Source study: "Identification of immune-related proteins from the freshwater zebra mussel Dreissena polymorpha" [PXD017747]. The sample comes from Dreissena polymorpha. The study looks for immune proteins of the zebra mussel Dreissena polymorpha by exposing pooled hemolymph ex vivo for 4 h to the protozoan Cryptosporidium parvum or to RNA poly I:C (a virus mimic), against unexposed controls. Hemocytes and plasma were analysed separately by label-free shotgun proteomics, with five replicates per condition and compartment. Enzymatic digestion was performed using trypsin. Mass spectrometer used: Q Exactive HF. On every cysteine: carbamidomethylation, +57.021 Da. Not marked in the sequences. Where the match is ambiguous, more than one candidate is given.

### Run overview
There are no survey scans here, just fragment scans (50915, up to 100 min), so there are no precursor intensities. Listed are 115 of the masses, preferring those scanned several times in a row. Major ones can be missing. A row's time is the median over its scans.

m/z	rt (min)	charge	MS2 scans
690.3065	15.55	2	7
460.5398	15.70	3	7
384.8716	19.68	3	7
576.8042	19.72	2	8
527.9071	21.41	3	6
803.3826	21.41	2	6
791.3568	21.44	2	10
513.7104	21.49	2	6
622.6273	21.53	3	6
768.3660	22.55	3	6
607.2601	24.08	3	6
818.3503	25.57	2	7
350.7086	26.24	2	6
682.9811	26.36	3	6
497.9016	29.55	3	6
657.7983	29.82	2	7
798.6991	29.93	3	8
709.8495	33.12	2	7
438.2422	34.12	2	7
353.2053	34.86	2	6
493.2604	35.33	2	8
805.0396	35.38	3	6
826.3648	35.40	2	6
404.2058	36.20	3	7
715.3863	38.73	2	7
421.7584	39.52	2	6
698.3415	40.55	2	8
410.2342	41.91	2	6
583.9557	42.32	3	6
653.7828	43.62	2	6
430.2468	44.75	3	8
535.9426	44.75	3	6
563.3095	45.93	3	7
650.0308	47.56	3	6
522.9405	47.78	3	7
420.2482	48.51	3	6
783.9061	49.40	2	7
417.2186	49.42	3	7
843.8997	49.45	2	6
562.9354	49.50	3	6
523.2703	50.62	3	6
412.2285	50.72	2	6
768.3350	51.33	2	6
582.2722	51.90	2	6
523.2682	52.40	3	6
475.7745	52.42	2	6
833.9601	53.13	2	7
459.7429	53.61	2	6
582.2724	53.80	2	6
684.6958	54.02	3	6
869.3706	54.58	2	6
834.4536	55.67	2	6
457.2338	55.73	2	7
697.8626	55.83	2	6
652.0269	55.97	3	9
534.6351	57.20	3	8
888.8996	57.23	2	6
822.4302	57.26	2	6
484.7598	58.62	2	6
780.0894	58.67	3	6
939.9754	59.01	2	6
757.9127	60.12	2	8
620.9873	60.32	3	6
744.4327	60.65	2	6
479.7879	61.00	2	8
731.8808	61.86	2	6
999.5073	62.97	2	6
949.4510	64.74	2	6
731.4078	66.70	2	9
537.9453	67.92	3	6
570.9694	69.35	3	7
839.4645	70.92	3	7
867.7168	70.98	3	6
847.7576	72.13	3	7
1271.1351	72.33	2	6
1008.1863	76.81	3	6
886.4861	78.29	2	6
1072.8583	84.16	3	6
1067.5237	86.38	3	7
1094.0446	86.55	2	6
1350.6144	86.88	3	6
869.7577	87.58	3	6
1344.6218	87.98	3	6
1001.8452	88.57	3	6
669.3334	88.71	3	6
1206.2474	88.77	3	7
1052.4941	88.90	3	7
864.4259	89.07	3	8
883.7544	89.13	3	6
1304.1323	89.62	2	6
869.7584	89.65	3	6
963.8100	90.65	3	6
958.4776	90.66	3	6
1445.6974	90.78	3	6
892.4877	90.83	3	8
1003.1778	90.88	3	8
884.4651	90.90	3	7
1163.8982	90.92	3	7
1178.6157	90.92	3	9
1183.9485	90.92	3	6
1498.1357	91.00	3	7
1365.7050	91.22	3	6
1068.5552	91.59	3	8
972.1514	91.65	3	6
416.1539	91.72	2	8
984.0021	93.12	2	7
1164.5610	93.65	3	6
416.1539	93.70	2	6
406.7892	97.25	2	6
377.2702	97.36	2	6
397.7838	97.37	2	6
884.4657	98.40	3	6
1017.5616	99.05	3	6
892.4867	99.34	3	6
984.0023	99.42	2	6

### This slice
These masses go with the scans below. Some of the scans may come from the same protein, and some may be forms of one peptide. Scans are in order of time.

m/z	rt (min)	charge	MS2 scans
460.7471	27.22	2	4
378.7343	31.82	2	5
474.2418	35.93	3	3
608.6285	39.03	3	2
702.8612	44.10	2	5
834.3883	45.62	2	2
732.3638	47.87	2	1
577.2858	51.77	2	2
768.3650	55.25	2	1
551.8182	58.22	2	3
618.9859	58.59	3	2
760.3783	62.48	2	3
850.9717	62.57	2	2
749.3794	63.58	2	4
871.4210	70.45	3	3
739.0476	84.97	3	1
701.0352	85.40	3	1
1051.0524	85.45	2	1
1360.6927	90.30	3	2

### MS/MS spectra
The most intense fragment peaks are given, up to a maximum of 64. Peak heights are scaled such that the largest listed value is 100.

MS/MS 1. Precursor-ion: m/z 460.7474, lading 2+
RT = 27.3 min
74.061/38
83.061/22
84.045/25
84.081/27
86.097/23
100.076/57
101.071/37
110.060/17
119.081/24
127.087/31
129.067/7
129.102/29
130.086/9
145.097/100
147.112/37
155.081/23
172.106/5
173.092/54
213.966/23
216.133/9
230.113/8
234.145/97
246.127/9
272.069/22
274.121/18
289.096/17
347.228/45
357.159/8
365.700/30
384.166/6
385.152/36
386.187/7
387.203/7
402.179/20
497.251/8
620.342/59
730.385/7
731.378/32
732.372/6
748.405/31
Best hit: ATQCLLSK (99%)
Source protein: Vitellogenin domain-containing protein (DPMN_192633, A0A9D4BFA6)
Fragment annotation: imm T at 74.061 | imm Q-NH3 at 84.045 | imm K-NH3 at 84.081 | imm L/I at 86.097 | imm Q at 101.071 | y1-H2O at 129.102 | y1-NH3 at 130.086 | a2 at 145.097 | y1 at 147.112 | b2-H2O at 155.081 | b2 at 173.092 | y2-H2O at 216.133 | internal TQ at 230.113 | y2 at 234.145 | internal CL-CO at 246.127 | internal CL at 274.121 | internal QC at 289.096 | y3 at 347.228 | y6-H2O++ at 365.700 | internal CLL at 387.203 | internal QCL at 402.179 | y5 at 620.342 | y6-H2O at 730.385 | y6-NH3 at 731.378 | y6 at 748.405

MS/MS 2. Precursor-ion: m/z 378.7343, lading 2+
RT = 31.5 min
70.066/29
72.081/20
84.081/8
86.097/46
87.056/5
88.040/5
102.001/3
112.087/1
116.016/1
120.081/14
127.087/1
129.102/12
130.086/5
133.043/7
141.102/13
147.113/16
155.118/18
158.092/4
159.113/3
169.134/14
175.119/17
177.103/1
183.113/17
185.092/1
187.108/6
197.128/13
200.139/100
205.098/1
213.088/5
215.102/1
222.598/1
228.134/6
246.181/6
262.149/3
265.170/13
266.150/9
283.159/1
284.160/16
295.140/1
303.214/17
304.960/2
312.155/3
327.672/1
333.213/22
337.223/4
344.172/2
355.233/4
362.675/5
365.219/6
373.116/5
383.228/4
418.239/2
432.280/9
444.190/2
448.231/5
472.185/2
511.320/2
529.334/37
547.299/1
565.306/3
Best hit: NIPVSVK (85%)
Source protein: Vitellogenin domain-containing protein (DPMN_192633, A0A9D4BFA6)
Fragment annotation: imm P at 70.066 | imm V at 72.081 | imm K-NH3 at 84.081 | imm L/I at 86.097 | a1 at 87.056 | y1-H2O at 129.102 | y1-NH3 at 130.086 | y1 at 147.113 | internal VS-CO at 159.113 | internal PV-CO at 169.134 | internal VS at 187.108 | internal PV at 197.128 | a2 at 200.139 | b2 at 228.134 | y2 at 246.181 | y5++ at 265.170 | internal PVS-H2O at 266.150 | internal PVS at 284.160 | y3 at 333.213 | internal PVSV at 383.228 | y4 at 432.280 | y5-H2O at 511.320 | y5 at 529.334

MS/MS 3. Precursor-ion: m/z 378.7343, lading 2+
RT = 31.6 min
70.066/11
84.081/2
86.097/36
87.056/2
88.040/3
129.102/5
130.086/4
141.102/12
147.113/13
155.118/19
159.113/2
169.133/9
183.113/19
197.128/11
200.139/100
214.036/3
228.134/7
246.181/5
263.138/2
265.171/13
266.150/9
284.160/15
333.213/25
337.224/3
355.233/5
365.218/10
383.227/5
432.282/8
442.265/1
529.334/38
Same precursor as scan 2 and at about the same time. Recurring here: scan 2's b2, y1, y2, y3, y4, y5 and y5++.
Best hit: NIPVSVK (90%)
Source protein: Vitellogenin domain-containing protein (DPMN_192633, A0A9D4BFA6)
Fragment annotation: imm P at 70.066 | imm K-NH3 at 84.081 | imm L/I at 86.097 | a1 at 87.056 | y1-H2O at 129.102 | y1-NH3 at 130.086 | y1 at 147.113 | internal PV-CO at 169.133 | internal PV at 197.128 | a2 at 200.139 | b2 at 228.134 | y2 at 246.181 | y5++ at 265.171 | internal PVS-H2O at 266.150 | internal PVS at 284.160 | y3 at 333.213 | internal PVSV at 383.227 | y4 at 432.282 | y5 at 529.334

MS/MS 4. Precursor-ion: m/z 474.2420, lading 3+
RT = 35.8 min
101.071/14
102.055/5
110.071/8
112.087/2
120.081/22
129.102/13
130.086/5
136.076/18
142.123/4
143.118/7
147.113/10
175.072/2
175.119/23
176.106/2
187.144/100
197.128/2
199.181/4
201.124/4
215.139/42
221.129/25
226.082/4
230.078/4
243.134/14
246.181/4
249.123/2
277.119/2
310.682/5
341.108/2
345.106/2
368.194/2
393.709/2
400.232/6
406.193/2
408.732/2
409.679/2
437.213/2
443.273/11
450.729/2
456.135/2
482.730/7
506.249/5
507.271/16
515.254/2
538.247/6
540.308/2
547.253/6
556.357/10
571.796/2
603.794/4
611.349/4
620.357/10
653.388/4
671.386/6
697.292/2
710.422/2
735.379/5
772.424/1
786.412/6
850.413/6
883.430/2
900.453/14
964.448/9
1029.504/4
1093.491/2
Best hit: TLLENDDLGM[Oxidation]KR (99%)
Source protein: Vitellogenin domain-containing protein (DPMN_192633, A0A9D4BFA6)
Fragment annotation: imm E at 102.055 | imm R-NH3 at 112.087 | y1 at 175.119 | a2 at 187.144 | b2-H2O at 197.128 | b2 at 215.139 | internal ND at 230.078 | internal LE at 243.134 | y5++ at 310.682 | internal NDD at 345.106 | y6++ at 368.194 | y4-CH4SO at 443.273 | y8-CH4SO++ at 450.729 | y8++ at 482.730 | y4 at 507.271 | y9-CH4SO++ at 515.254 | y9-H2O++ at 538.247 | y9++ at 547.253 | y5-CH4SO at 556.357 | y10-CH4SO++ at 571.796 | y10++ at 603.794 | y5 at 620.357 | y6-CH4SO at 671.386 | y6 at 735.379 | y7-CH4SO at 786.412 | y7 at 850.413 | y8-CH4SO at 900.453 | y8 at 964.448 | y9 at 1093.491

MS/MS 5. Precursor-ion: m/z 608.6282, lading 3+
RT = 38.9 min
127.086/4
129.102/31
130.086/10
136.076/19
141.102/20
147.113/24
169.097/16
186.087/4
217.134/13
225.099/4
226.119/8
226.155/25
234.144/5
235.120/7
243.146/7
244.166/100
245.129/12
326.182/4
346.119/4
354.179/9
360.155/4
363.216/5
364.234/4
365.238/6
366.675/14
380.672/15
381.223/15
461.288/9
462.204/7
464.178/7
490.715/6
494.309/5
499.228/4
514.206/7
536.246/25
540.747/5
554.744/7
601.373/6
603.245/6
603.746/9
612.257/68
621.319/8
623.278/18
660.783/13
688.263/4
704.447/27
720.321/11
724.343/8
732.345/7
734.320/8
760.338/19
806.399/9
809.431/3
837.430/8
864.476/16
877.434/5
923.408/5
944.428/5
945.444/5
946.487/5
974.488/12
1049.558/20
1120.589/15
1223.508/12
Best hit: RYTDSHYGQDPFIPK (99%)
Source protein: Vitellogenin domain-containing protein (DPMN_192633, A0A9D4BFA6)
Fragment annotation: y1-H2O at 129.102 | y1-NH3 at 130.086 | imm Y at 136.076 | y1 at 147.113 | internal GQ at 186.087 | internal PF-CO at 217.134 | internal SH at 225.099 | y2-H2O at 226.155 | y2 at 244.166 | internal PF at 245.129 | internal DPF at 360.155 | b6++ at 380.672 | b7++ at 462.204 | internal YGQD at 464.178 | b8++ at 490.715 | b4 at 536.246 | b9++ at 554.744 | y5 at 601.373 | b10-NH3++ at 603.746 | b10++ at 612.257 | b5 at 623.278 | b11++ at 660.783 | a6 at 732.345 | b12++ at 734.320 | b6 at 760.338 | b7 at 923.408 | b10 at 1223.508

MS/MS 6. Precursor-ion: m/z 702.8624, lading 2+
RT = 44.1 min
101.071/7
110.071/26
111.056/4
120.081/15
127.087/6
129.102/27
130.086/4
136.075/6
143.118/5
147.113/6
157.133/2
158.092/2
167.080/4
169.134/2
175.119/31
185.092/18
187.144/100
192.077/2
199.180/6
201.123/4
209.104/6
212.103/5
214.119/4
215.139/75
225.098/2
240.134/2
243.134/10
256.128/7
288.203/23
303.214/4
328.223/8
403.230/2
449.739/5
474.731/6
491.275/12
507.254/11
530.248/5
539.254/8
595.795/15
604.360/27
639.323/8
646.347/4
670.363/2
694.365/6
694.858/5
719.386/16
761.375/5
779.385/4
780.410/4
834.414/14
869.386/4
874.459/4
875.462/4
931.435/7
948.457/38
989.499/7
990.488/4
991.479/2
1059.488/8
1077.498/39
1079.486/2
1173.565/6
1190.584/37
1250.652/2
Against scan 4, this peptide measures about 15.99 Da lighter. Recurring here: that scan's b2 and y1. Moved by the same mass: that scan's y4 to 491.275, y5 to 604.360, y6 to 719.386, y7 to 834.414, y8 to 948.457.
Best hit: TLLENDDLGMKR (99%)
Source protein: Vitellogenin domain-containing protein (DPMN_192633, A0A9D4BFA6)
Fragment annotation: y1-NH3 at 158.092 | y1 at 175.119 | a2 at 187.144 | b2 at 215.139 | internal LE at 243.134 | y2 at 303.214 | b3 at 328.223 | y8++ at 474.731 | y4 at 491.275 | y9-H2O++ at 530.248 | y9++ at 539.254 | y10++ at 595.795 | y5 at 604.360 | y6 at 719.386 | y7 at 834.414 | y8-NH3 at 931.435 | y8 at 948.457 | y9-H2O at 1059.488 | y9 at 1077.498 | y10-NH3 at 1173.565 | y10 at 1190.584

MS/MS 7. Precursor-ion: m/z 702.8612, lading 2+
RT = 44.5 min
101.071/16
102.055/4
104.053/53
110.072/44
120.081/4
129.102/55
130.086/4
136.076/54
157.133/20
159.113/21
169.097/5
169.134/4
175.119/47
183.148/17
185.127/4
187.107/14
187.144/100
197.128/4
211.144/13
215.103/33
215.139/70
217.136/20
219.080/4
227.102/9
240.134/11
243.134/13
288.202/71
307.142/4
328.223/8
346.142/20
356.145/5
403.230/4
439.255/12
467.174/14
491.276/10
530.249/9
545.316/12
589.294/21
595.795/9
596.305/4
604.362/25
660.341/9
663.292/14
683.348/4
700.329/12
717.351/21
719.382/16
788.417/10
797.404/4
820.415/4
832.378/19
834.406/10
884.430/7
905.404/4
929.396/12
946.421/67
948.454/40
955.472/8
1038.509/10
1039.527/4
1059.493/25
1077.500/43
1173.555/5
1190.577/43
Same precursor as scan 6 and at about the same time. Recurring here: that scan's y4, y5, y6, y7, y8, y9, y10 and y10++.
Best hit: TLLENDDLGMKR (99%)
Source protein: Vitellogenin domain-containing protein (DPMN_192633, A0A9D4BFA6)
Fragment annotation: imm E at 102.055 | imm M at 104.053 | y1 at 175.119 | a2 at 187.144 | b2-H2O at 197.128 | b2 at 215.139 | internal LE at 243.134 | b3 at 328.223 | b4-H2O at 439.255 | y4 at 491.276 | y9-H2O++ at 530.249 | y10++ at 595.795 | y5 at 604.362 | y6 at 719.382 | y7 at 834.406 | y8 at 948.454 | y9-H2O at 1059.493 | y9 at 1077.500 | y10-NH3 at 1173.555 | y10 at 1190.577
Probable second peptide in the scan: VDMINDQGEDIR (2+, m/z 702.83): b2 at 215.103 | y2 at 288.202 | b3 at 346.142 | y3 at 403.230 | y5 at 589.294 | y6 at 717.351 | y7 at 832.378 | y8 at 946.421

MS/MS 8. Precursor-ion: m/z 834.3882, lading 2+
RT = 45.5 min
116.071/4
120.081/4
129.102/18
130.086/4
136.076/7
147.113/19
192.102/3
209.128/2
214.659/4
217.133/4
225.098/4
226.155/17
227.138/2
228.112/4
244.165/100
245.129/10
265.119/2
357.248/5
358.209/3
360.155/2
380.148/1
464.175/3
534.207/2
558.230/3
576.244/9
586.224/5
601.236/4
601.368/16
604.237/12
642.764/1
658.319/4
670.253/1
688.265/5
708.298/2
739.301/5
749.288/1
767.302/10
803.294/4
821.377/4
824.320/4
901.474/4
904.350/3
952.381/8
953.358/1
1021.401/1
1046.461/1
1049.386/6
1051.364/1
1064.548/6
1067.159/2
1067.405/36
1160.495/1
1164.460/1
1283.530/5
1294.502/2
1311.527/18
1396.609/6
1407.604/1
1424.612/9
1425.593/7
Against scan 5, the neutral mass is about 156.10 Da lighter. Shared peaks include that scan's y1, y2 and y5. Shifted by that mass, divided by the ion's charge: that scan's b4 to 380.148 (b3 here), b6 to 604.237 (b5 here), b7 to 767.302 (b6 here), b10 to 1067.405 (b9 here), b10++ to 534.207 (b9++ here).
Best hit: YTDSHYGQDPFIPK (99%)
Source protein: Vitellogenin domain-containing protein (DPMN_192633, A0A9D4BFA6)
Fragment annotation: imm F at 120.081 | y1-H2O at 129.102 | y1-NH3 at 130.086 | imm Y at 136.076 | y1 at 147.113 | internal PF-CO at 217.133 | internal SH at 225.098 | y2-H2O at 226.155 | y2-NH3 at 227.138 | y2 at 244.165 | internal PF at 245.129 | b2 at 265.119 | y3 at 357.248 | internal PFI at 358.209 | internal DPF at 360.155 | b3 at 380.148 | internal YGQD at 464.175 | b9++ at 534.207 | a5 at 576.244 | b5-H2O at 586.224 | y5 at 601.368 | b5 at 604.237 | a6 at 739.301 | b6-H2O at 749.288 | b6 at 767.302 | b7 at 824.320 | y8 at 901.474 | b8 at 952.381 | b9-H2O at 1049.386 | y9 at 1064.548 | b9 at 1067.405 | b10 at 1164.460 | a11 at 1283.530 | b11-NH3 at 1294.502 | b11 at 1311.527 | a12 at 1396.609 | b12 at 1424.612

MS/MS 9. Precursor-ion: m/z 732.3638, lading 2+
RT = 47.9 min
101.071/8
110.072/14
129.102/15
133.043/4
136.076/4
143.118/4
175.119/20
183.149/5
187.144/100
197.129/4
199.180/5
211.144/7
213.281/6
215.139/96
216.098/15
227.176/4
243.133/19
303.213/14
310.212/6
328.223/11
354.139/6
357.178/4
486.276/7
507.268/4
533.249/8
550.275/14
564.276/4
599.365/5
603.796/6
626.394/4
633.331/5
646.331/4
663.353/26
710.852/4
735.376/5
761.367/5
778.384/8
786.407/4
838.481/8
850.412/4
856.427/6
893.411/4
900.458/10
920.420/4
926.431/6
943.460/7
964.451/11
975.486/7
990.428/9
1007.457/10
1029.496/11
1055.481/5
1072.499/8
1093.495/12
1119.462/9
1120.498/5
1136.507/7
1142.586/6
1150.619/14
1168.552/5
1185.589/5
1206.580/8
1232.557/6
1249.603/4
Against scan 4, this peptide measures about 43.01 Da heavier. Recurring here: that scan's b2 and y1. Shifted by that mass: scan 4's y4 to 550.275, y5 to 663.353, y6 to 778.384, y7 to 893.411, y8 to 1007.457.
Best hit: TLLENDDLGM[Oxidation]K[Carbamyl]R (75%)
Source protein: Vitellogenin domain-containing protein (DPMN_192633, A0A9D4BFA6), if the peptide is right
Fragment annotation: y1 at 175.119 | a2 at 187.144 | b2-H2O at 197.129 | internal LL-CO at 199.180 | b2 at 215.139 | internal LL at 227.176 | internal LE at 243.133 | b3-H2O at 310.212 | b3 at 328.223 | internal LEN at 357.178 | y4-CH4SO at 486.276 | y4-NH3 at 533.249 | y4 at 550.275 | y5-CH4SO at 599.365 | y5-NH3 at 646.331 | y5 at 663.353 | y6-NH3 at 761.367 | y6 at 778.384 | y7 at 893.411 | y8-CH4SO at 943.460 | y8-NH3 at 990.428 | y8 at 1007.457 | y9-CH4SO at 1072.499 | y9-NH3 at 1119.462 | y9 at 1136.507 | y10-CH4SO at 1185.589 | y10-NH3 at 1232.557 | y10 at 1249.603

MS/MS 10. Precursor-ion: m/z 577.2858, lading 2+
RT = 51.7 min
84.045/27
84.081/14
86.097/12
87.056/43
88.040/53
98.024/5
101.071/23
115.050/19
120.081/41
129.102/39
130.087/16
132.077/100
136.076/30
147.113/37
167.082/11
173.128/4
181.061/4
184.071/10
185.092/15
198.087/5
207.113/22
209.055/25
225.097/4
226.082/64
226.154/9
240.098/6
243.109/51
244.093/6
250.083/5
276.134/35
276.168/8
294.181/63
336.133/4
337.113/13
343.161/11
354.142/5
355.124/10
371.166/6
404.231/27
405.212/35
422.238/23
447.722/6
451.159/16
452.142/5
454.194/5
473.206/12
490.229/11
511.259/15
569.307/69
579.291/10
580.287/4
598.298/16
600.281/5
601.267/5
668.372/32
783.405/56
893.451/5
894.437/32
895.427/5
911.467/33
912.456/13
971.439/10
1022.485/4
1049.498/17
Best hit: NQQDVFQFK (99%)
Source protein: Vitellogenin domain-containing protein (DPMN_192633, A0A9D4BFA6)
Fragment annotation: imm Q-NH3 at 84.045 | imm K-NH3 at 84.081 | a1 at 87.056 | imm D at 88.040 | imm Q at 101.071 | imm F at 120.081 | y1-H2O at 129.102 | y1-NH3 at 130.087 | y1 at 147.113 | b2-H2O at 225.097 | b2-NH3 at 226.082 | b2 at 243.109 | internal QD at 244.093 | internal FQ at 276.134 | y2-H2O at 276.168 | y2 at 294.181 | internal QDV at 343.161 | b3-NH3 at 354.142 | b3 at 371.166 | y3-H2O at 404.231 | y3-NH3 at 405.212 | y3 at 422.238 | y7-NH3++ at 447.722 | internal QDVF at 490.229 | y8-H2O++ at 511.259 | y4 at 569.307 | y5 at 668.372 | y6 at 783.405 | y7-H2O at 893.451 | y7-NH3 at 894.437 | y7 at 911.467 | y8-NH3 at 1022.485

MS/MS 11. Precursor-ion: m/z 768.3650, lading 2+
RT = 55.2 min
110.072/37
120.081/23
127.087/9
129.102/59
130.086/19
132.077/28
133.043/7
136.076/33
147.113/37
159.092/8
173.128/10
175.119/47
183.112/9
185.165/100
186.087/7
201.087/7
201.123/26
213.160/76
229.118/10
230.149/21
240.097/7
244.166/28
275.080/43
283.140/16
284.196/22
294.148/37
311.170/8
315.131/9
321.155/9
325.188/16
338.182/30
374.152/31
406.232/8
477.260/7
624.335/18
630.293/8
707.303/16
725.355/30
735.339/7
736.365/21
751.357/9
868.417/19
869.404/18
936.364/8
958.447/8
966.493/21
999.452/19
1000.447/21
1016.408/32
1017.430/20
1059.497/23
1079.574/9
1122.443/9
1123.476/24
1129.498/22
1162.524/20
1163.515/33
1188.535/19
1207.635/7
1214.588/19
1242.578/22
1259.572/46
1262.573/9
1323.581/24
Best hit: VLAETYDSDLIM[Oxidation]K with a sodium ion in place of a proton (+21.982 Da); the site is not settled (90%)
Source protein: Vitellogenin domain-containing protein (DPMN_192633, A0A9D4BFA6)
Fragment annotation: y1-H2O at 129.102 | y1-NH3 at 130.086 | imm Y at 136.076 | y1 at 147.113 | a2 at 185.165 | b2 at 213.160 | y2-CH4SO at 230.149 | b3 at 284.196 | y2 at 294.148 | prec-CH4SO++ at 736.365 | y8-CH4SO at 958.447 | b9 at 1016.408 | y9-CH4SO at 1059.497 | y9 at 1123.476 | b10 at 1129.498 | y10-CH4SO at 1188.535 | a11 at 1214.588 | b11 at 1242.578 | y11-CH4SO at 1259.572 | y11 at 1323.581

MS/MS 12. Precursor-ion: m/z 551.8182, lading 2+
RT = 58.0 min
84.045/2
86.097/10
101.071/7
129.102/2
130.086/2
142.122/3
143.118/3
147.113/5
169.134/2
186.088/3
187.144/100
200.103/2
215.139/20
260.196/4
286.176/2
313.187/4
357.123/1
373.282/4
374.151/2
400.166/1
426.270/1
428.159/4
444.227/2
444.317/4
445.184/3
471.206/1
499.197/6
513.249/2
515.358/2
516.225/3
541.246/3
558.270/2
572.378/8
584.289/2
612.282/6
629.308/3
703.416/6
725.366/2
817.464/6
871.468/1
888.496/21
Best hit: TIANMGAALIK (99%)
Source protein: Vitellogenin domain-containing protein (DPMN_192633, A0A9D4BFA6)
Fragment annotation: imm L/I at 86.097 | y1-H2O at 129.102 | y1-NH3 at 130.086 | y1 at 147.113 | internal AN at 186.088 | a2 at 187.144 | internal GAA at 200.103 | b2 at 215.139 | y2 at 260.196 | b3 at 286.176 | internal GAAL at 313.187 | y3 at 373.282 | internal ANMG at 374.151 | y4 at 444.317 | b5-H2O at 513.249 | y5 at 515.358 | y6 at 572.378 | y7 at 703.416 | y8 at 817.464 | y9-NH3 at 871.468 | y9 at 888.496

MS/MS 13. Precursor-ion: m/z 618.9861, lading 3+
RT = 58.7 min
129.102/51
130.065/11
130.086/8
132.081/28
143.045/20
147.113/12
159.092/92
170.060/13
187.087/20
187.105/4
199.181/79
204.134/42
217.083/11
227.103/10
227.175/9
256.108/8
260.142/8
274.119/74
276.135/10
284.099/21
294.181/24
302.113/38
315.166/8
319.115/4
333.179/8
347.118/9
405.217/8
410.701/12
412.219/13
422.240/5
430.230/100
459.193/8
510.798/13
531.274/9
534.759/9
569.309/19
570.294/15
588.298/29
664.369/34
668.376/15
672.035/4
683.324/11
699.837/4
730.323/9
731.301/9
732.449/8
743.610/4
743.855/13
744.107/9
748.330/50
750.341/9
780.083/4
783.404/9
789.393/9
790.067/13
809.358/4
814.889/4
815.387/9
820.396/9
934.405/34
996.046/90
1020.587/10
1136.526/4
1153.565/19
Compared with scan 10, this peptide measures about 701.38 Da heavier. Shared peaks include that scan's y1, y2, y3, y4, y5 and y6.
Best hit: LIDTMKNQQDVFQFK (99%)
Source protein: Vitellogenin domain-containing protein (DPMN_192633, A0A9D4BFA6)
Fragment annotation: y1-H2O at 129.102 | y1-NH3 at 130.086 | y1 at 147.113 | a2 at 199.181 | b2 at 227.175 | y2 at 294.181 | y3-NH3 at 405.217 | y3 at 422.240 | y4 at 569.309 | y5 at 668.376 | y6 at 783.404 | y13++ at 814.889 | y9 at 1153.565
Probable second peptide in the scan: DWWCGTPEGK (2+, m/z 618.26): y2 at 204.134 | b2 at 302.113 | y3 at 333.179 | y4 at 430.230 | y5 at 531.274 | y6 at 588.298 | y7 at 748.330 | y8 at 934.405

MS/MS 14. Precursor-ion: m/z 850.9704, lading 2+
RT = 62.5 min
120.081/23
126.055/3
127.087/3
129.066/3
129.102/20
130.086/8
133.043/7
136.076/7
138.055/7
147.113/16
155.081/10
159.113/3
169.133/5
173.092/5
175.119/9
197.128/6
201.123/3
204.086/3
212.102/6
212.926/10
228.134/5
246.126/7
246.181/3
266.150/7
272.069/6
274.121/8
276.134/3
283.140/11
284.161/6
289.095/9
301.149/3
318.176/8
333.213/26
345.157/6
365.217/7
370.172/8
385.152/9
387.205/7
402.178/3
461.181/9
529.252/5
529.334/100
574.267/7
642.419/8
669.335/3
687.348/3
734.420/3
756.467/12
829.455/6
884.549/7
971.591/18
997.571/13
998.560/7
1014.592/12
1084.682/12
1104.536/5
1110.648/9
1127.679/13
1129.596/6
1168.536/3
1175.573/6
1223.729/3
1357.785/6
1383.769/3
Against scan 1, the neutral mass is about 780.45 Da heavier. The peaks in common include that scan's b2 and y1. Shifted by that mass: scan 1's y2 to 1014.592 (y9 here), y3 to 1127.679 (y10 here).
Best hit: ATQCLLSK[Carbamyl]NIPVSVK (90%)
Source protein: Vitellogenin domain-containing protein (DPMN_192633, A0A9D4BFA6)
Fragment annotation: y1-H2O at 129.102 | y1-NH3 at 130.086 | imm C(cam) at 133.043 | y1 at 147.113 | b2-H2O at 155.081 | internal PV-CO at 169.133 | b2 at 173.092 | internal PV at 197.128 | internal LS at 201.123 | internal NI at 228.134 | internal CL-CO at 246.126 | y2 at 246.181 | internal PVS-H2O at 266.150 | internal CL at 274.121 | b3-H2O at 283.140 | internal PVS at 284.161 | internal QC at 289.095 | b3 at 301.149 | y3 at 333.213 | internal CLL at 387.205 | internal QCL at 402.178 | b4 at 461.181 | y5 at 529.334 | b5 at 574.267 | y6 at 642.419 | b6-H2O at 669.335 | b6 at 687.348 | y7 at 756.467 | y9-NH3 at 997.571 | y9 at 1014.592 | y10-NH3 at 1110.648 | y10 at 1127.679 | y11-NH3 at 1223.729 | y12-NH3 at 1383.769

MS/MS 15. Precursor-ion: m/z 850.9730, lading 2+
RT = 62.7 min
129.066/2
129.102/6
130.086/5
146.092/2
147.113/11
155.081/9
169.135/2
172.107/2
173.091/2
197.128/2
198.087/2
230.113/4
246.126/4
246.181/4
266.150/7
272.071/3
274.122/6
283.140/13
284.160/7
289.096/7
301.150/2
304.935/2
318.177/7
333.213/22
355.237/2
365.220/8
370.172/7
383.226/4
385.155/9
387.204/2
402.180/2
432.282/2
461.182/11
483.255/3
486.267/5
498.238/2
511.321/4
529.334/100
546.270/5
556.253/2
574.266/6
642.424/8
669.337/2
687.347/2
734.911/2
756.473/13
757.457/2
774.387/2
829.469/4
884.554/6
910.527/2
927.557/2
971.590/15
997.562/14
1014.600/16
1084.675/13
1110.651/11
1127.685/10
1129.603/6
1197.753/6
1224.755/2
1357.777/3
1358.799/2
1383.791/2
Same precursor as scan 14 and at about the same time. Shared peaks include that scan's y1, y2, y3, y5, y6, y7, y9 and y10.
Best hit: ATQCLLSK[Carbamyl]NIPVSVK (90%)
Source protein: Vitellogenin domain-containing protein (DPMN_192633, A0A9D4BFA6)
Fragment annotation: y1-H2O at 129.102 | y1-NH3 at 130.086 | y1 at 147.113 | b2-H2O at 155.081 | internal PV-CO at 169.135 | b2 at 173.091 | internal PV at 197.128 | internal TQ at 230.113 | internal CL-CO at 246.126 | y2 at 246.181 | internal PVS-H2O at 266.150 | internal CL at 274.122 | b3-H2O at 283.140 | internal PVS at 284.160 | internal QC at 289.096 | b3 at 301.150 | y3 at 333.213 | internal PVSV at 383.226 | internal CLL at 387.204 | internal QCL at 402.180 | y4 at 432.282 | b4 at 461.182 | internal LSK[Carbamyl]N at 486.267 | y5-H2O at 511.321 | y5 at 529.334 | a5 at 546.270 | b5-H2O at 556.253 | b5 at 574.266 | y6 at 642.424 | b6-H2O at 669.337 | b6 at 687.347 | y7 at 756.473 | b7 at 774.387 | y8-NH3 at 910.527 | y8 at 927.557 | y9-NH3 at 997.562 | y9 at 1014.600 | y10-NH3 at 1110.651 | y10 at 1127.685 | y12-NH3 at 1383.791

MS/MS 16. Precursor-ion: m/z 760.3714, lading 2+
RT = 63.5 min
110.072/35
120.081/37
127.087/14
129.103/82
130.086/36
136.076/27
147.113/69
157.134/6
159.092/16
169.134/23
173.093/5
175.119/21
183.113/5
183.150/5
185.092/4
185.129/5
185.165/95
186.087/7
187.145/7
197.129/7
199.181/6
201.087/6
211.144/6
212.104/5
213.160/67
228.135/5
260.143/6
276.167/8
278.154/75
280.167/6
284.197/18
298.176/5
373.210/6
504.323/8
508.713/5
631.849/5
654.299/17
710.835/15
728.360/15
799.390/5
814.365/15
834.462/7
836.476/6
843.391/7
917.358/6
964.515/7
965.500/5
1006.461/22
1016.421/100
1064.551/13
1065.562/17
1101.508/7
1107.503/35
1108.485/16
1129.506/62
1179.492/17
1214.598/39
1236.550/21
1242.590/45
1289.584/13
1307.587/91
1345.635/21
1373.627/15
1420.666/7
Compared with scan 11, this peptide measures about 15.99 Da lighter. Shared peaks include scan 11's b2, b3, b9, b10, b11 and y1. Shifted by that mass: scan 11's y2 to 278.154, y9 to 1107.503, y11 to 1307.587.
Best hit: VLAETYDSDLIMK and a sodium ion in place of a proton (+21.982 Da), position not fixed by the fragments (90%)
Source protein: Vitellogenin domain-containing protein (DPMN_192633, A0A9D4BFA6)
Fragment annotation: y1-H2O at 129.103 | y1-NH3 at 130.086 | imm Y at 136.076 | y1 at 147.113 | internal LA-CO at 157.134 | internal AE-CO at 173.093 | internal LA at 185.129 | a2 at 185.165 | internal AE at 201.087 | b2 at 213.160 | y2-H2O at 260.143 | y2 at 278.154 | b3 at 284.197 | y4 at 504.323 | y11++ at 654.299 | y12++ at 710.835 | y6 at 728.360 | y7 at 843.391 | y8 at 1006.461 | b9 at 1016.421 | a10 at 1101.508 | y9 at 1107.503 | b10 at 1129.506 | a11 at 1214.598 | y10 at 1236.550 | b11 at 1242.590 | y11-H2O at 1289.584 | y11 at 1307.587 | a12 at 1345.635 | b12 at 1373.627 | y12 at 1420.666

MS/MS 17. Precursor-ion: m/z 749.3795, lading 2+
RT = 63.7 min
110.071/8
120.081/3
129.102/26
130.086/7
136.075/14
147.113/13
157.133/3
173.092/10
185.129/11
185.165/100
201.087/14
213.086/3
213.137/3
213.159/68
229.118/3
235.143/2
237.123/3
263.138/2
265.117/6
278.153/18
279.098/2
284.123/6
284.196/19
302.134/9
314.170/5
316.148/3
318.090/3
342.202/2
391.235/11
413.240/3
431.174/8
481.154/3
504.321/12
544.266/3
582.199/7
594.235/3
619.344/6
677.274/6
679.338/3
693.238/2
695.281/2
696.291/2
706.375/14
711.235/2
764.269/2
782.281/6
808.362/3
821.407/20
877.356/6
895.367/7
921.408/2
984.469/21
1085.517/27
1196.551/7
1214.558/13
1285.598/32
Compared with scan 16, this peptide measures about 21.98 Da lighter. Shared peaks include that scan's b2, b3, y1, y2 and y4. Shifted by that mass: that scan's y6 to 706.375, y7 to 821.407, y8 to 984.469, y9 to 1085.517, y10 to 1214.558.
Best hit: VLAETYDSDLIMK (99%)
Source protein: Vitellogenin domain-containing protein (DPMN_192633, A0A9D4BFA6)
Fragment annotation: y1-H2O at 129.102 | y1-NH3 at 130.086 | imm Y at 136.075 | y1 at 147.113 | internal LA-CO at 157.133 | internal AE-CO at 173.092 | internal LA at 185.129 | a2 at 185.165 | internal AE at 201.087 | b2 at 213.159 | internal DL at 229.118 | internal TY-CO at 237.123 | internal TY at 265.117 | y2 at 278.153 | internal YD at 279.098 | internal AET-H2O at 284.123 | b3 at 284.196 | internal AET at 302.134 | internal LAE at 314.170 | internal SDL at 316.148 | internal DLI at 342.202 | y3 at 391.235 | b4 at 413.240 | internal DSDL at 431.174 | internal YDSD at 481.154 | y4 at 504.321 | y5 at 619.344 | y6 at 706.375 | y7 at 821.407 | y8 at 984.469 | y9 at 1085.517 | y10-H2O at 1196.551 | y10 at 1214.558 | y11 at 1285.598

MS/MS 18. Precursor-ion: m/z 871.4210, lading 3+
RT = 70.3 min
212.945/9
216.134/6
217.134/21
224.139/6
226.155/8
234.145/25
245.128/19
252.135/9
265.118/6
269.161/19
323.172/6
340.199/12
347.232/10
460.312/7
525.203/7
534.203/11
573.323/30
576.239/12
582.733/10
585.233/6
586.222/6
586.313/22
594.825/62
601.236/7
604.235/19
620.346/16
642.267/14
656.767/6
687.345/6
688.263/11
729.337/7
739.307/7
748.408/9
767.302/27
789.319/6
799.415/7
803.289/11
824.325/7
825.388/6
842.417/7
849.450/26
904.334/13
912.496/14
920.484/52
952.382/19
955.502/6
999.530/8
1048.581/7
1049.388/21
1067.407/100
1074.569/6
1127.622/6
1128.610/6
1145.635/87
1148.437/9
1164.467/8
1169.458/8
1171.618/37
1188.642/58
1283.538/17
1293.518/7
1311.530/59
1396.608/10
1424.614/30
Against scan 8, this peptide measures about 944.48 Da heavier. Shared peaks include scan 8's b6, b7, b8, b9, b9++, b10, b11 and b12. Moved by the same mass: scan 8's y2 to 1188.642 (y10 here).
Best hit: YTDSHYGQDPFIPK[Carbamyl]ATQCLLSK (90%)
Source protein: Vitellogenin domain-containing protein (DPMN_192633, A0A9D4BFA6)
Fragment annotation: y2-H2O at 216.134 | internal PF-CO at 217.134 | y2 at 234.145 | internal PF at 245.128 | b2 at 265.118 | internal PK[Carbamyl] at 269.161 | internal PK[Carbamyl]A at 340.199 | y3 at 347.232 | y4 at 460.312 | b9-H2O++ at 525.203 | b9++ at 534.203 | a5 at 576.239 | b10++ at 582.733 | b5-H2O at 586.222 | y10-NH3++ at 586.313 | y10++ at 594.825 | b5 at 604.235 | y5 at 620.346 | internal PK[Carbamyl]ATQC at 729.337 | a6 at 739.307 | y6 at 748.408 | b6 at 767.302 | b7 at 824.325 | y7 at 849.450 | y8 at 920.484 | b8 at 952.382 | b9-H2O at 1049.388 | b9 at 1067.407 | y9-NH3 at 1074.569 | b10 at 1164.467 | y10-NH3 at 1171.618 | y10 at 1188.642 | a11 at 1283.538 | b11-H2O at 1293.518 | b11 at 1311.530 | b12 at 1424.614

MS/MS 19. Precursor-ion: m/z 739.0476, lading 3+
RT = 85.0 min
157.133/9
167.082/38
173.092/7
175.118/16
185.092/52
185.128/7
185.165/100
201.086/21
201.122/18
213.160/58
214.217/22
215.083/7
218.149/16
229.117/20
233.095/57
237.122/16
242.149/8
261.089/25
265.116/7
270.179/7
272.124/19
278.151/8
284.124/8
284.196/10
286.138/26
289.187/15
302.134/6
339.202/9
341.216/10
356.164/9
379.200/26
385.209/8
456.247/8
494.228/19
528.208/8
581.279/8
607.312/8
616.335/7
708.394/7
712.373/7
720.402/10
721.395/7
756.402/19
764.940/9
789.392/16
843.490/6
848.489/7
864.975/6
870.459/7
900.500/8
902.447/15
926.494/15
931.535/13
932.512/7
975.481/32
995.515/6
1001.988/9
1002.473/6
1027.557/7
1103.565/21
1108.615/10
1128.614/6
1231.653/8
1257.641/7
Relative to scan 17, the neutral mass is about 717.38 Da heavier. Recurring here: scan 17's b2, b3 and y2. Shifted by that mass: that scan's y3 to 1108.615 (y9 here).
Best hit: VLAETYDSDLIM[Oxidation]KLIDTMK (99%)
Source protein: Vitellogenin domain-containing protein (DPMN_192633, A0A9D4BFA6)
Fragment annotation: a2 at 185.165 | b2 at 213.160 | y2 at 278.151 | internal AET-H2O at 284.124 | b3 at 284.196 | internal AET at 302.134 | y3 at 379.200 | y4 at 494.228 | y5 at 607.312 | y12++ at 712.373 | y6 at 720.402 | y7 at 848.489 | y8 at 995.515 | y17++ at 1001.988 | y9 at 1108.615

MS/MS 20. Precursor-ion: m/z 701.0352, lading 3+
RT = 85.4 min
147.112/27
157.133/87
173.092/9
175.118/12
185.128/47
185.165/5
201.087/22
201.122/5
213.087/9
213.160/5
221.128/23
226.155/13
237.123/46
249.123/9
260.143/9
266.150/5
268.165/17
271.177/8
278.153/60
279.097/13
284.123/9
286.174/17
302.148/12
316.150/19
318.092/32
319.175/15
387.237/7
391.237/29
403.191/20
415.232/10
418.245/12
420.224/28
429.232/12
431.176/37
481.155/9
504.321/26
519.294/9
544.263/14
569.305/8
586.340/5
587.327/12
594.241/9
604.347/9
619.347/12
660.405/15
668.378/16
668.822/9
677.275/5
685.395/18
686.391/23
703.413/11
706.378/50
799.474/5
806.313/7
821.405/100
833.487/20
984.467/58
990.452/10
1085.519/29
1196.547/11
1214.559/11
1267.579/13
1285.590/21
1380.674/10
Against scan 17, the neutral mass is about 603.34 Da heavier. Shared peaks include that scan's y4, y5, y6, y7, y8, y9, y10 and y11.
Best hit: ALTFK[Carbamyl]VLAETYDSDLIMK (90%)
Source protein: Vitellogenin domain-containing protein (DPMN_192633, A0A9D4BFA6)
Fragment annotation: y1 at 147.112 | a2 at 157.133 | internal AE-CO at 173.092 | b2 at 185.128 | internal VL-CO at 185.165 | internal AE at 201.087 | internal VL at 213.160 | internal TF-CO at 221.128 | internal TF at 249.123 | y2-H2O at 260.143 | b3-H2O at 268.165 | internal K[Carbamyl]V at 271.177 | y2 at 278.153 | internal YD at 279.097 | b3 at 286.174 | internal SDL at 316.150 | internal DSD at 318.092 | internal FK[Carbamyl] at 319.175 | y3 at 391.237 | b4-H2O at 415.232 | internal FK[Carbamyl]V at 418.245 | internal TFK[Carbamyl] at 420.224 | internal SDLI at 429.232 | internal DSDL at 431.176 | internal YDSD at 481.155 | y4 at 504.321 | internal TFK[Carbamyl]V at 519.294 | b5-H2O at 586.340 | b5 at 604.347 | y5 at 619.347 | b6-NH3 at 686.391 | b6 at 703.413 | y6 at 706.378 | b7-NH3 at 799.474 | y7 at 821.405 | y8 at 984.467 | y9 at 1085.519 | y10-H2O at 1196.547 | y10 at 1214.559 | y11-H2O at 1267.579 | y11 at 1285.590 | y12-H2O at 1380.674

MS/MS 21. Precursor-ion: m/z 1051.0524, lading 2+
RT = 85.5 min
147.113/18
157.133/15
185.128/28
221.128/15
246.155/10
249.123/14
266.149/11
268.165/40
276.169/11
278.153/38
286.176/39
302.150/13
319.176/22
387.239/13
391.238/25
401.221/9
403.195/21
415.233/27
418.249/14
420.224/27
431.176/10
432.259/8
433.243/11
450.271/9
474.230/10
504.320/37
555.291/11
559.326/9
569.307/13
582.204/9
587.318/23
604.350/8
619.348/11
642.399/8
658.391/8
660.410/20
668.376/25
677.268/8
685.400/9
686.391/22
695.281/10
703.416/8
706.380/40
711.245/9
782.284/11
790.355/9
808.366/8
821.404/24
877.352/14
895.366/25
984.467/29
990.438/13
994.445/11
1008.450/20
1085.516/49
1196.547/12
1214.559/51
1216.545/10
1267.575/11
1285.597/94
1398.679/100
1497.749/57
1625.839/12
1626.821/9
The same neutral mass as scan 20, at another charge and at about the same time. Shared peaks include that scan's y4, y5, y6, y7, y8, y9, y10 and y11.
Best hit: ALTFK[Carbamyl]VLAETYDSDLIMK (90%)
Source protein: Vitellogenin domain-containing protein (DPMN_192633, A0A9D4BFA6)
Fragment annotation: y1 at 147.113 | a2 at 157.133 | b2 at 185.128 | internal TF-CO at 221.128 | internal TF at 249.123 | b3-H2O at 268.165 | y2 at 278.153 | b3 at 286.176 | internal FK[Carbamyl] at 319.176 | y3 at 391.238 | b4-H2O at 415.233 | internal TFK[Carbamyl] at 420.224 | internal DSDL at 431.176 | b4 at 433.243 | y4 at 504.320 | b5-NH3 at 587.318 | b5 at 604.350 | y5 at 619.348 | b6-H2O at 685.400 | b6-NH3 at 686.391 | b6 at 703.416 | y6 at 706.380 | y7 at 821.404 | y8 at 984.467 | y9 at 1085.516 | y10-H2O at 1196.547 | y10 at 1214.559 | y11-H2O at 1267.575 | y11 at 1285.597 | y12 at 1398.679 | y13 at 1497.749

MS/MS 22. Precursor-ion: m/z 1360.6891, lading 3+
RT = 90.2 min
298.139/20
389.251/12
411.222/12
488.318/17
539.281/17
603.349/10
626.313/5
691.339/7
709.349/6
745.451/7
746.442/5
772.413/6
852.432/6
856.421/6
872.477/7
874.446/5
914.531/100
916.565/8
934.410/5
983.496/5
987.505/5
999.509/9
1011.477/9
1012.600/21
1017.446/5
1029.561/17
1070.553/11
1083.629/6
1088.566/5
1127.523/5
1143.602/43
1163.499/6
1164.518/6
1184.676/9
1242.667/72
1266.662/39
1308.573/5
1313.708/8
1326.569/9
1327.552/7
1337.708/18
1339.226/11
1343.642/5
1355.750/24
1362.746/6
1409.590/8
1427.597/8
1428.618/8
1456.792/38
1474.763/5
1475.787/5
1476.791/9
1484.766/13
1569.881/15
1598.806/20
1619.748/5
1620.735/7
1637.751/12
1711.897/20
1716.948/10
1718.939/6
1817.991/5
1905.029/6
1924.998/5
Best hit: LMESWGTETQYTPIPAEIQSTFLTIVNDPTLDVTLR (99%)
Source protein: Vitellogenin domain-containing protein (DPMN_192633, A0A9D4BFA6)
Fragment annotation: internal PAE at 298.139 | y3 at 389.251 | internal IPAE at 411.222 | y4 at 488.318 | internal PAEIQ at 539.281 | y5 at 603.349 | internal PAEIQS at 626.313 | y8 at 914.531 | b8 at 934.410 | b9-H2O at 1017.446 | y9 at 1029.561 | y10 at 1143.602 | b10 at 1163.499 | y11 at 1242.667 | b11-H2O at 1308.573 | b11 at 1326.569 | y12 at 1355.750 | b12-H2O at 1409.590 | b12 at 1427.597 | y13 at 1456.792 | y14 at 1569.881 | b14-H2O at 1619.748 | b14-NH3 at 1620.735 | b14 at 1637.751 | y15 at 1716.948 | y16 at 1817.991 | y17 at 1905.029

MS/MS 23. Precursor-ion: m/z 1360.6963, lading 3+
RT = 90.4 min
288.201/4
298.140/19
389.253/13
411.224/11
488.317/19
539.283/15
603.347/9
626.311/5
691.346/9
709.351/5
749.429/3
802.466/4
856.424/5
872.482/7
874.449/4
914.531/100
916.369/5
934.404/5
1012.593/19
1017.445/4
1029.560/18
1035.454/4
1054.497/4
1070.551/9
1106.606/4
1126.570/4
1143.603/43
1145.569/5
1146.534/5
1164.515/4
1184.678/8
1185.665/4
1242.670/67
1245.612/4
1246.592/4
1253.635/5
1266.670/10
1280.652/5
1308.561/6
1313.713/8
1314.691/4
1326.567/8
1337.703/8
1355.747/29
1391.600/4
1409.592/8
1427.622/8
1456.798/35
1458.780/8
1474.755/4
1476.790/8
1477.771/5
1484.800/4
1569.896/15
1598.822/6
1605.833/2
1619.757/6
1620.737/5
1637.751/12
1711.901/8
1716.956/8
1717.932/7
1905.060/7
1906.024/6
Same precursor as scan 22 and at about the same time. Recurring here: scan 22's y9, y10, y11, y12, y13, y14, y15 and y17.
Best hit: LMESWGTETQYTPIPAEIQSTFLTIVNDPTLDVTLR (99%)
Source protein: Vitellogenin domain-containing protein (DPMN_192633, A0A9D4BFA6)
Fragment annotation: y2 at 288.201 | internal PAE at 298.140 | y3 at 389.253 | internal IPAE at 411.224 | y4 at 488.317 | internal PAEIQ at 539.283 | y5 at 603.347 | y8 at 914.531 | b8-H2O at 916.369 | b8 at 934.404 | b9-H2O at 1017.445 | y9 at 1029.560 | b9 at 1035.454 | y10-NH3 at 1126.570 | y10 at 1143.603 | y11 at 1242.670 | b11-H2O at 1308.561 | b11 at 1326.567 | y12 at 1355.747 | b12-H2O at 1409.592 | b12 at 1427.622 | y13 at 1456.798 | y14 at 1569.896 | b14-H2O at 1619.757 | b14-NH3 at 1620.737 | b14 at 1637.751 | y15 at 1716.956 | y17 at 1905.060

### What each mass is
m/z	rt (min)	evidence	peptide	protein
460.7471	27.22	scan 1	ATQCLLSK	Vitellogenin domain-containing protein (A0A9D4BFA6)
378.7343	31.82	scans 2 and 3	NIPVSVK	Vitellogenin domain-containing protein (A0A9D4BFA6)
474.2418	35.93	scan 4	TLLENDDLGM[Oxidation]KR	Vitellogenin domain-containing protein (A0A9D4BFA6)
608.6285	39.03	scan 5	RYTDSHYGQDPFIPK	Vitellogenin domain-containing protein (A0A9D4BFA6)
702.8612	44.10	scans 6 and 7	TLLENDDLGMKR	Vitellogenin domain-containing protein (A0A9D4BFA6)
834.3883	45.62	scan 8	YTDSHYGQDPFIPK	Vitellogenin domain-containing protein (A0A9D4BFA6)
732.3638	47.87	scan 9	TLLENDDLGM[Oxidation]K[Carbamyl]R (uncertain)	Vitellogenin domain-containing protein (A0A9D4BFA6), if the peptide is right
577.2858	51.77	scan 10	NQQDVFQFK	Vitellogenin domain-containing protein (A0A9D4BFA6)
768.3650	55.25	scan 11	VLAETYDSDLIM[Oxidation]K, carrying a sodium ion in place of a proton (+21.982 Da) at an undetermined site	Vitellogenin domain-containing protein (A0A9D4BFA6)
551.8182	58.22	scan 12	TIANMGAALIK	Vitellogenin domain-containing protein (A0A9D4BFA6)
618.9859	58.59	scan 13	LIDTMKNQQDVFQFK	Vitellogenin domain-containing protein (A0A9D4BFA6)
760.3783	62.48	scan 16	VLAETYDSDLIMK and a sodium ion in place of a proton (+21.982 Da), position not fixed by the fragments	Vitellogenin domain-containing protein (A0A9D4BFA6)
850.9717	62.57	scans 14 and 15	ATQCLLSK[Carbamyl]NIPVSVK	Vitellogenin domain-containing protein (A0A9D4BFA6)
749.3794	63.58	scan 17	VLAETYDSDLIMK	Vitellogenin domain-containing protein (A0A9D4BFA6)
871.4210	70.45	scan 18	YTDSHYGQDPFIPK[Carbamyl]ATQCLLSK	Vitellogenin domain-containing protein (A0A9D4BFA6)
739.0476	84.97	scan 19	VLAETYDSDLIM[Oxidation]KLIDTMK	Vitellogenin domain-containing protein (A0A9D4BFA6)
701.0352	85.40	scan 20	ALTFK[Carbamyl]VLAETYDSDLIMK	Vitellogenin domain-containing protein (A0A9D4BFA6)
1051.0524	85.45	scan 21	ALTFK[Carbamyl]VLAETYDSDLIMK	Vitellogenin domain-containing protein (A0A9D4BFA6)
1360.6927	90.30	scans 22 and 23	LMESWGTETQYTPIPAEIQSTFLTIVNDPTLDVTLR	Vitellogenin domain-containing protein (A0A9D4BFA6)

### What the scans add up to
- Scans 1, 2, 3, 4, 5, 6, 7, 8, 10, 11, 12, 13, 14, 15, 16, 17, 18, 19, 20, 21, 22 and 23: 14 peptides of Vitellogenin domain-containing protein (DPMN_192633, A0A9D4BFA6). These scans cover residues 517-557, 563-631 and 640-651 of its 1555 residues. Scan 9 may belong here too.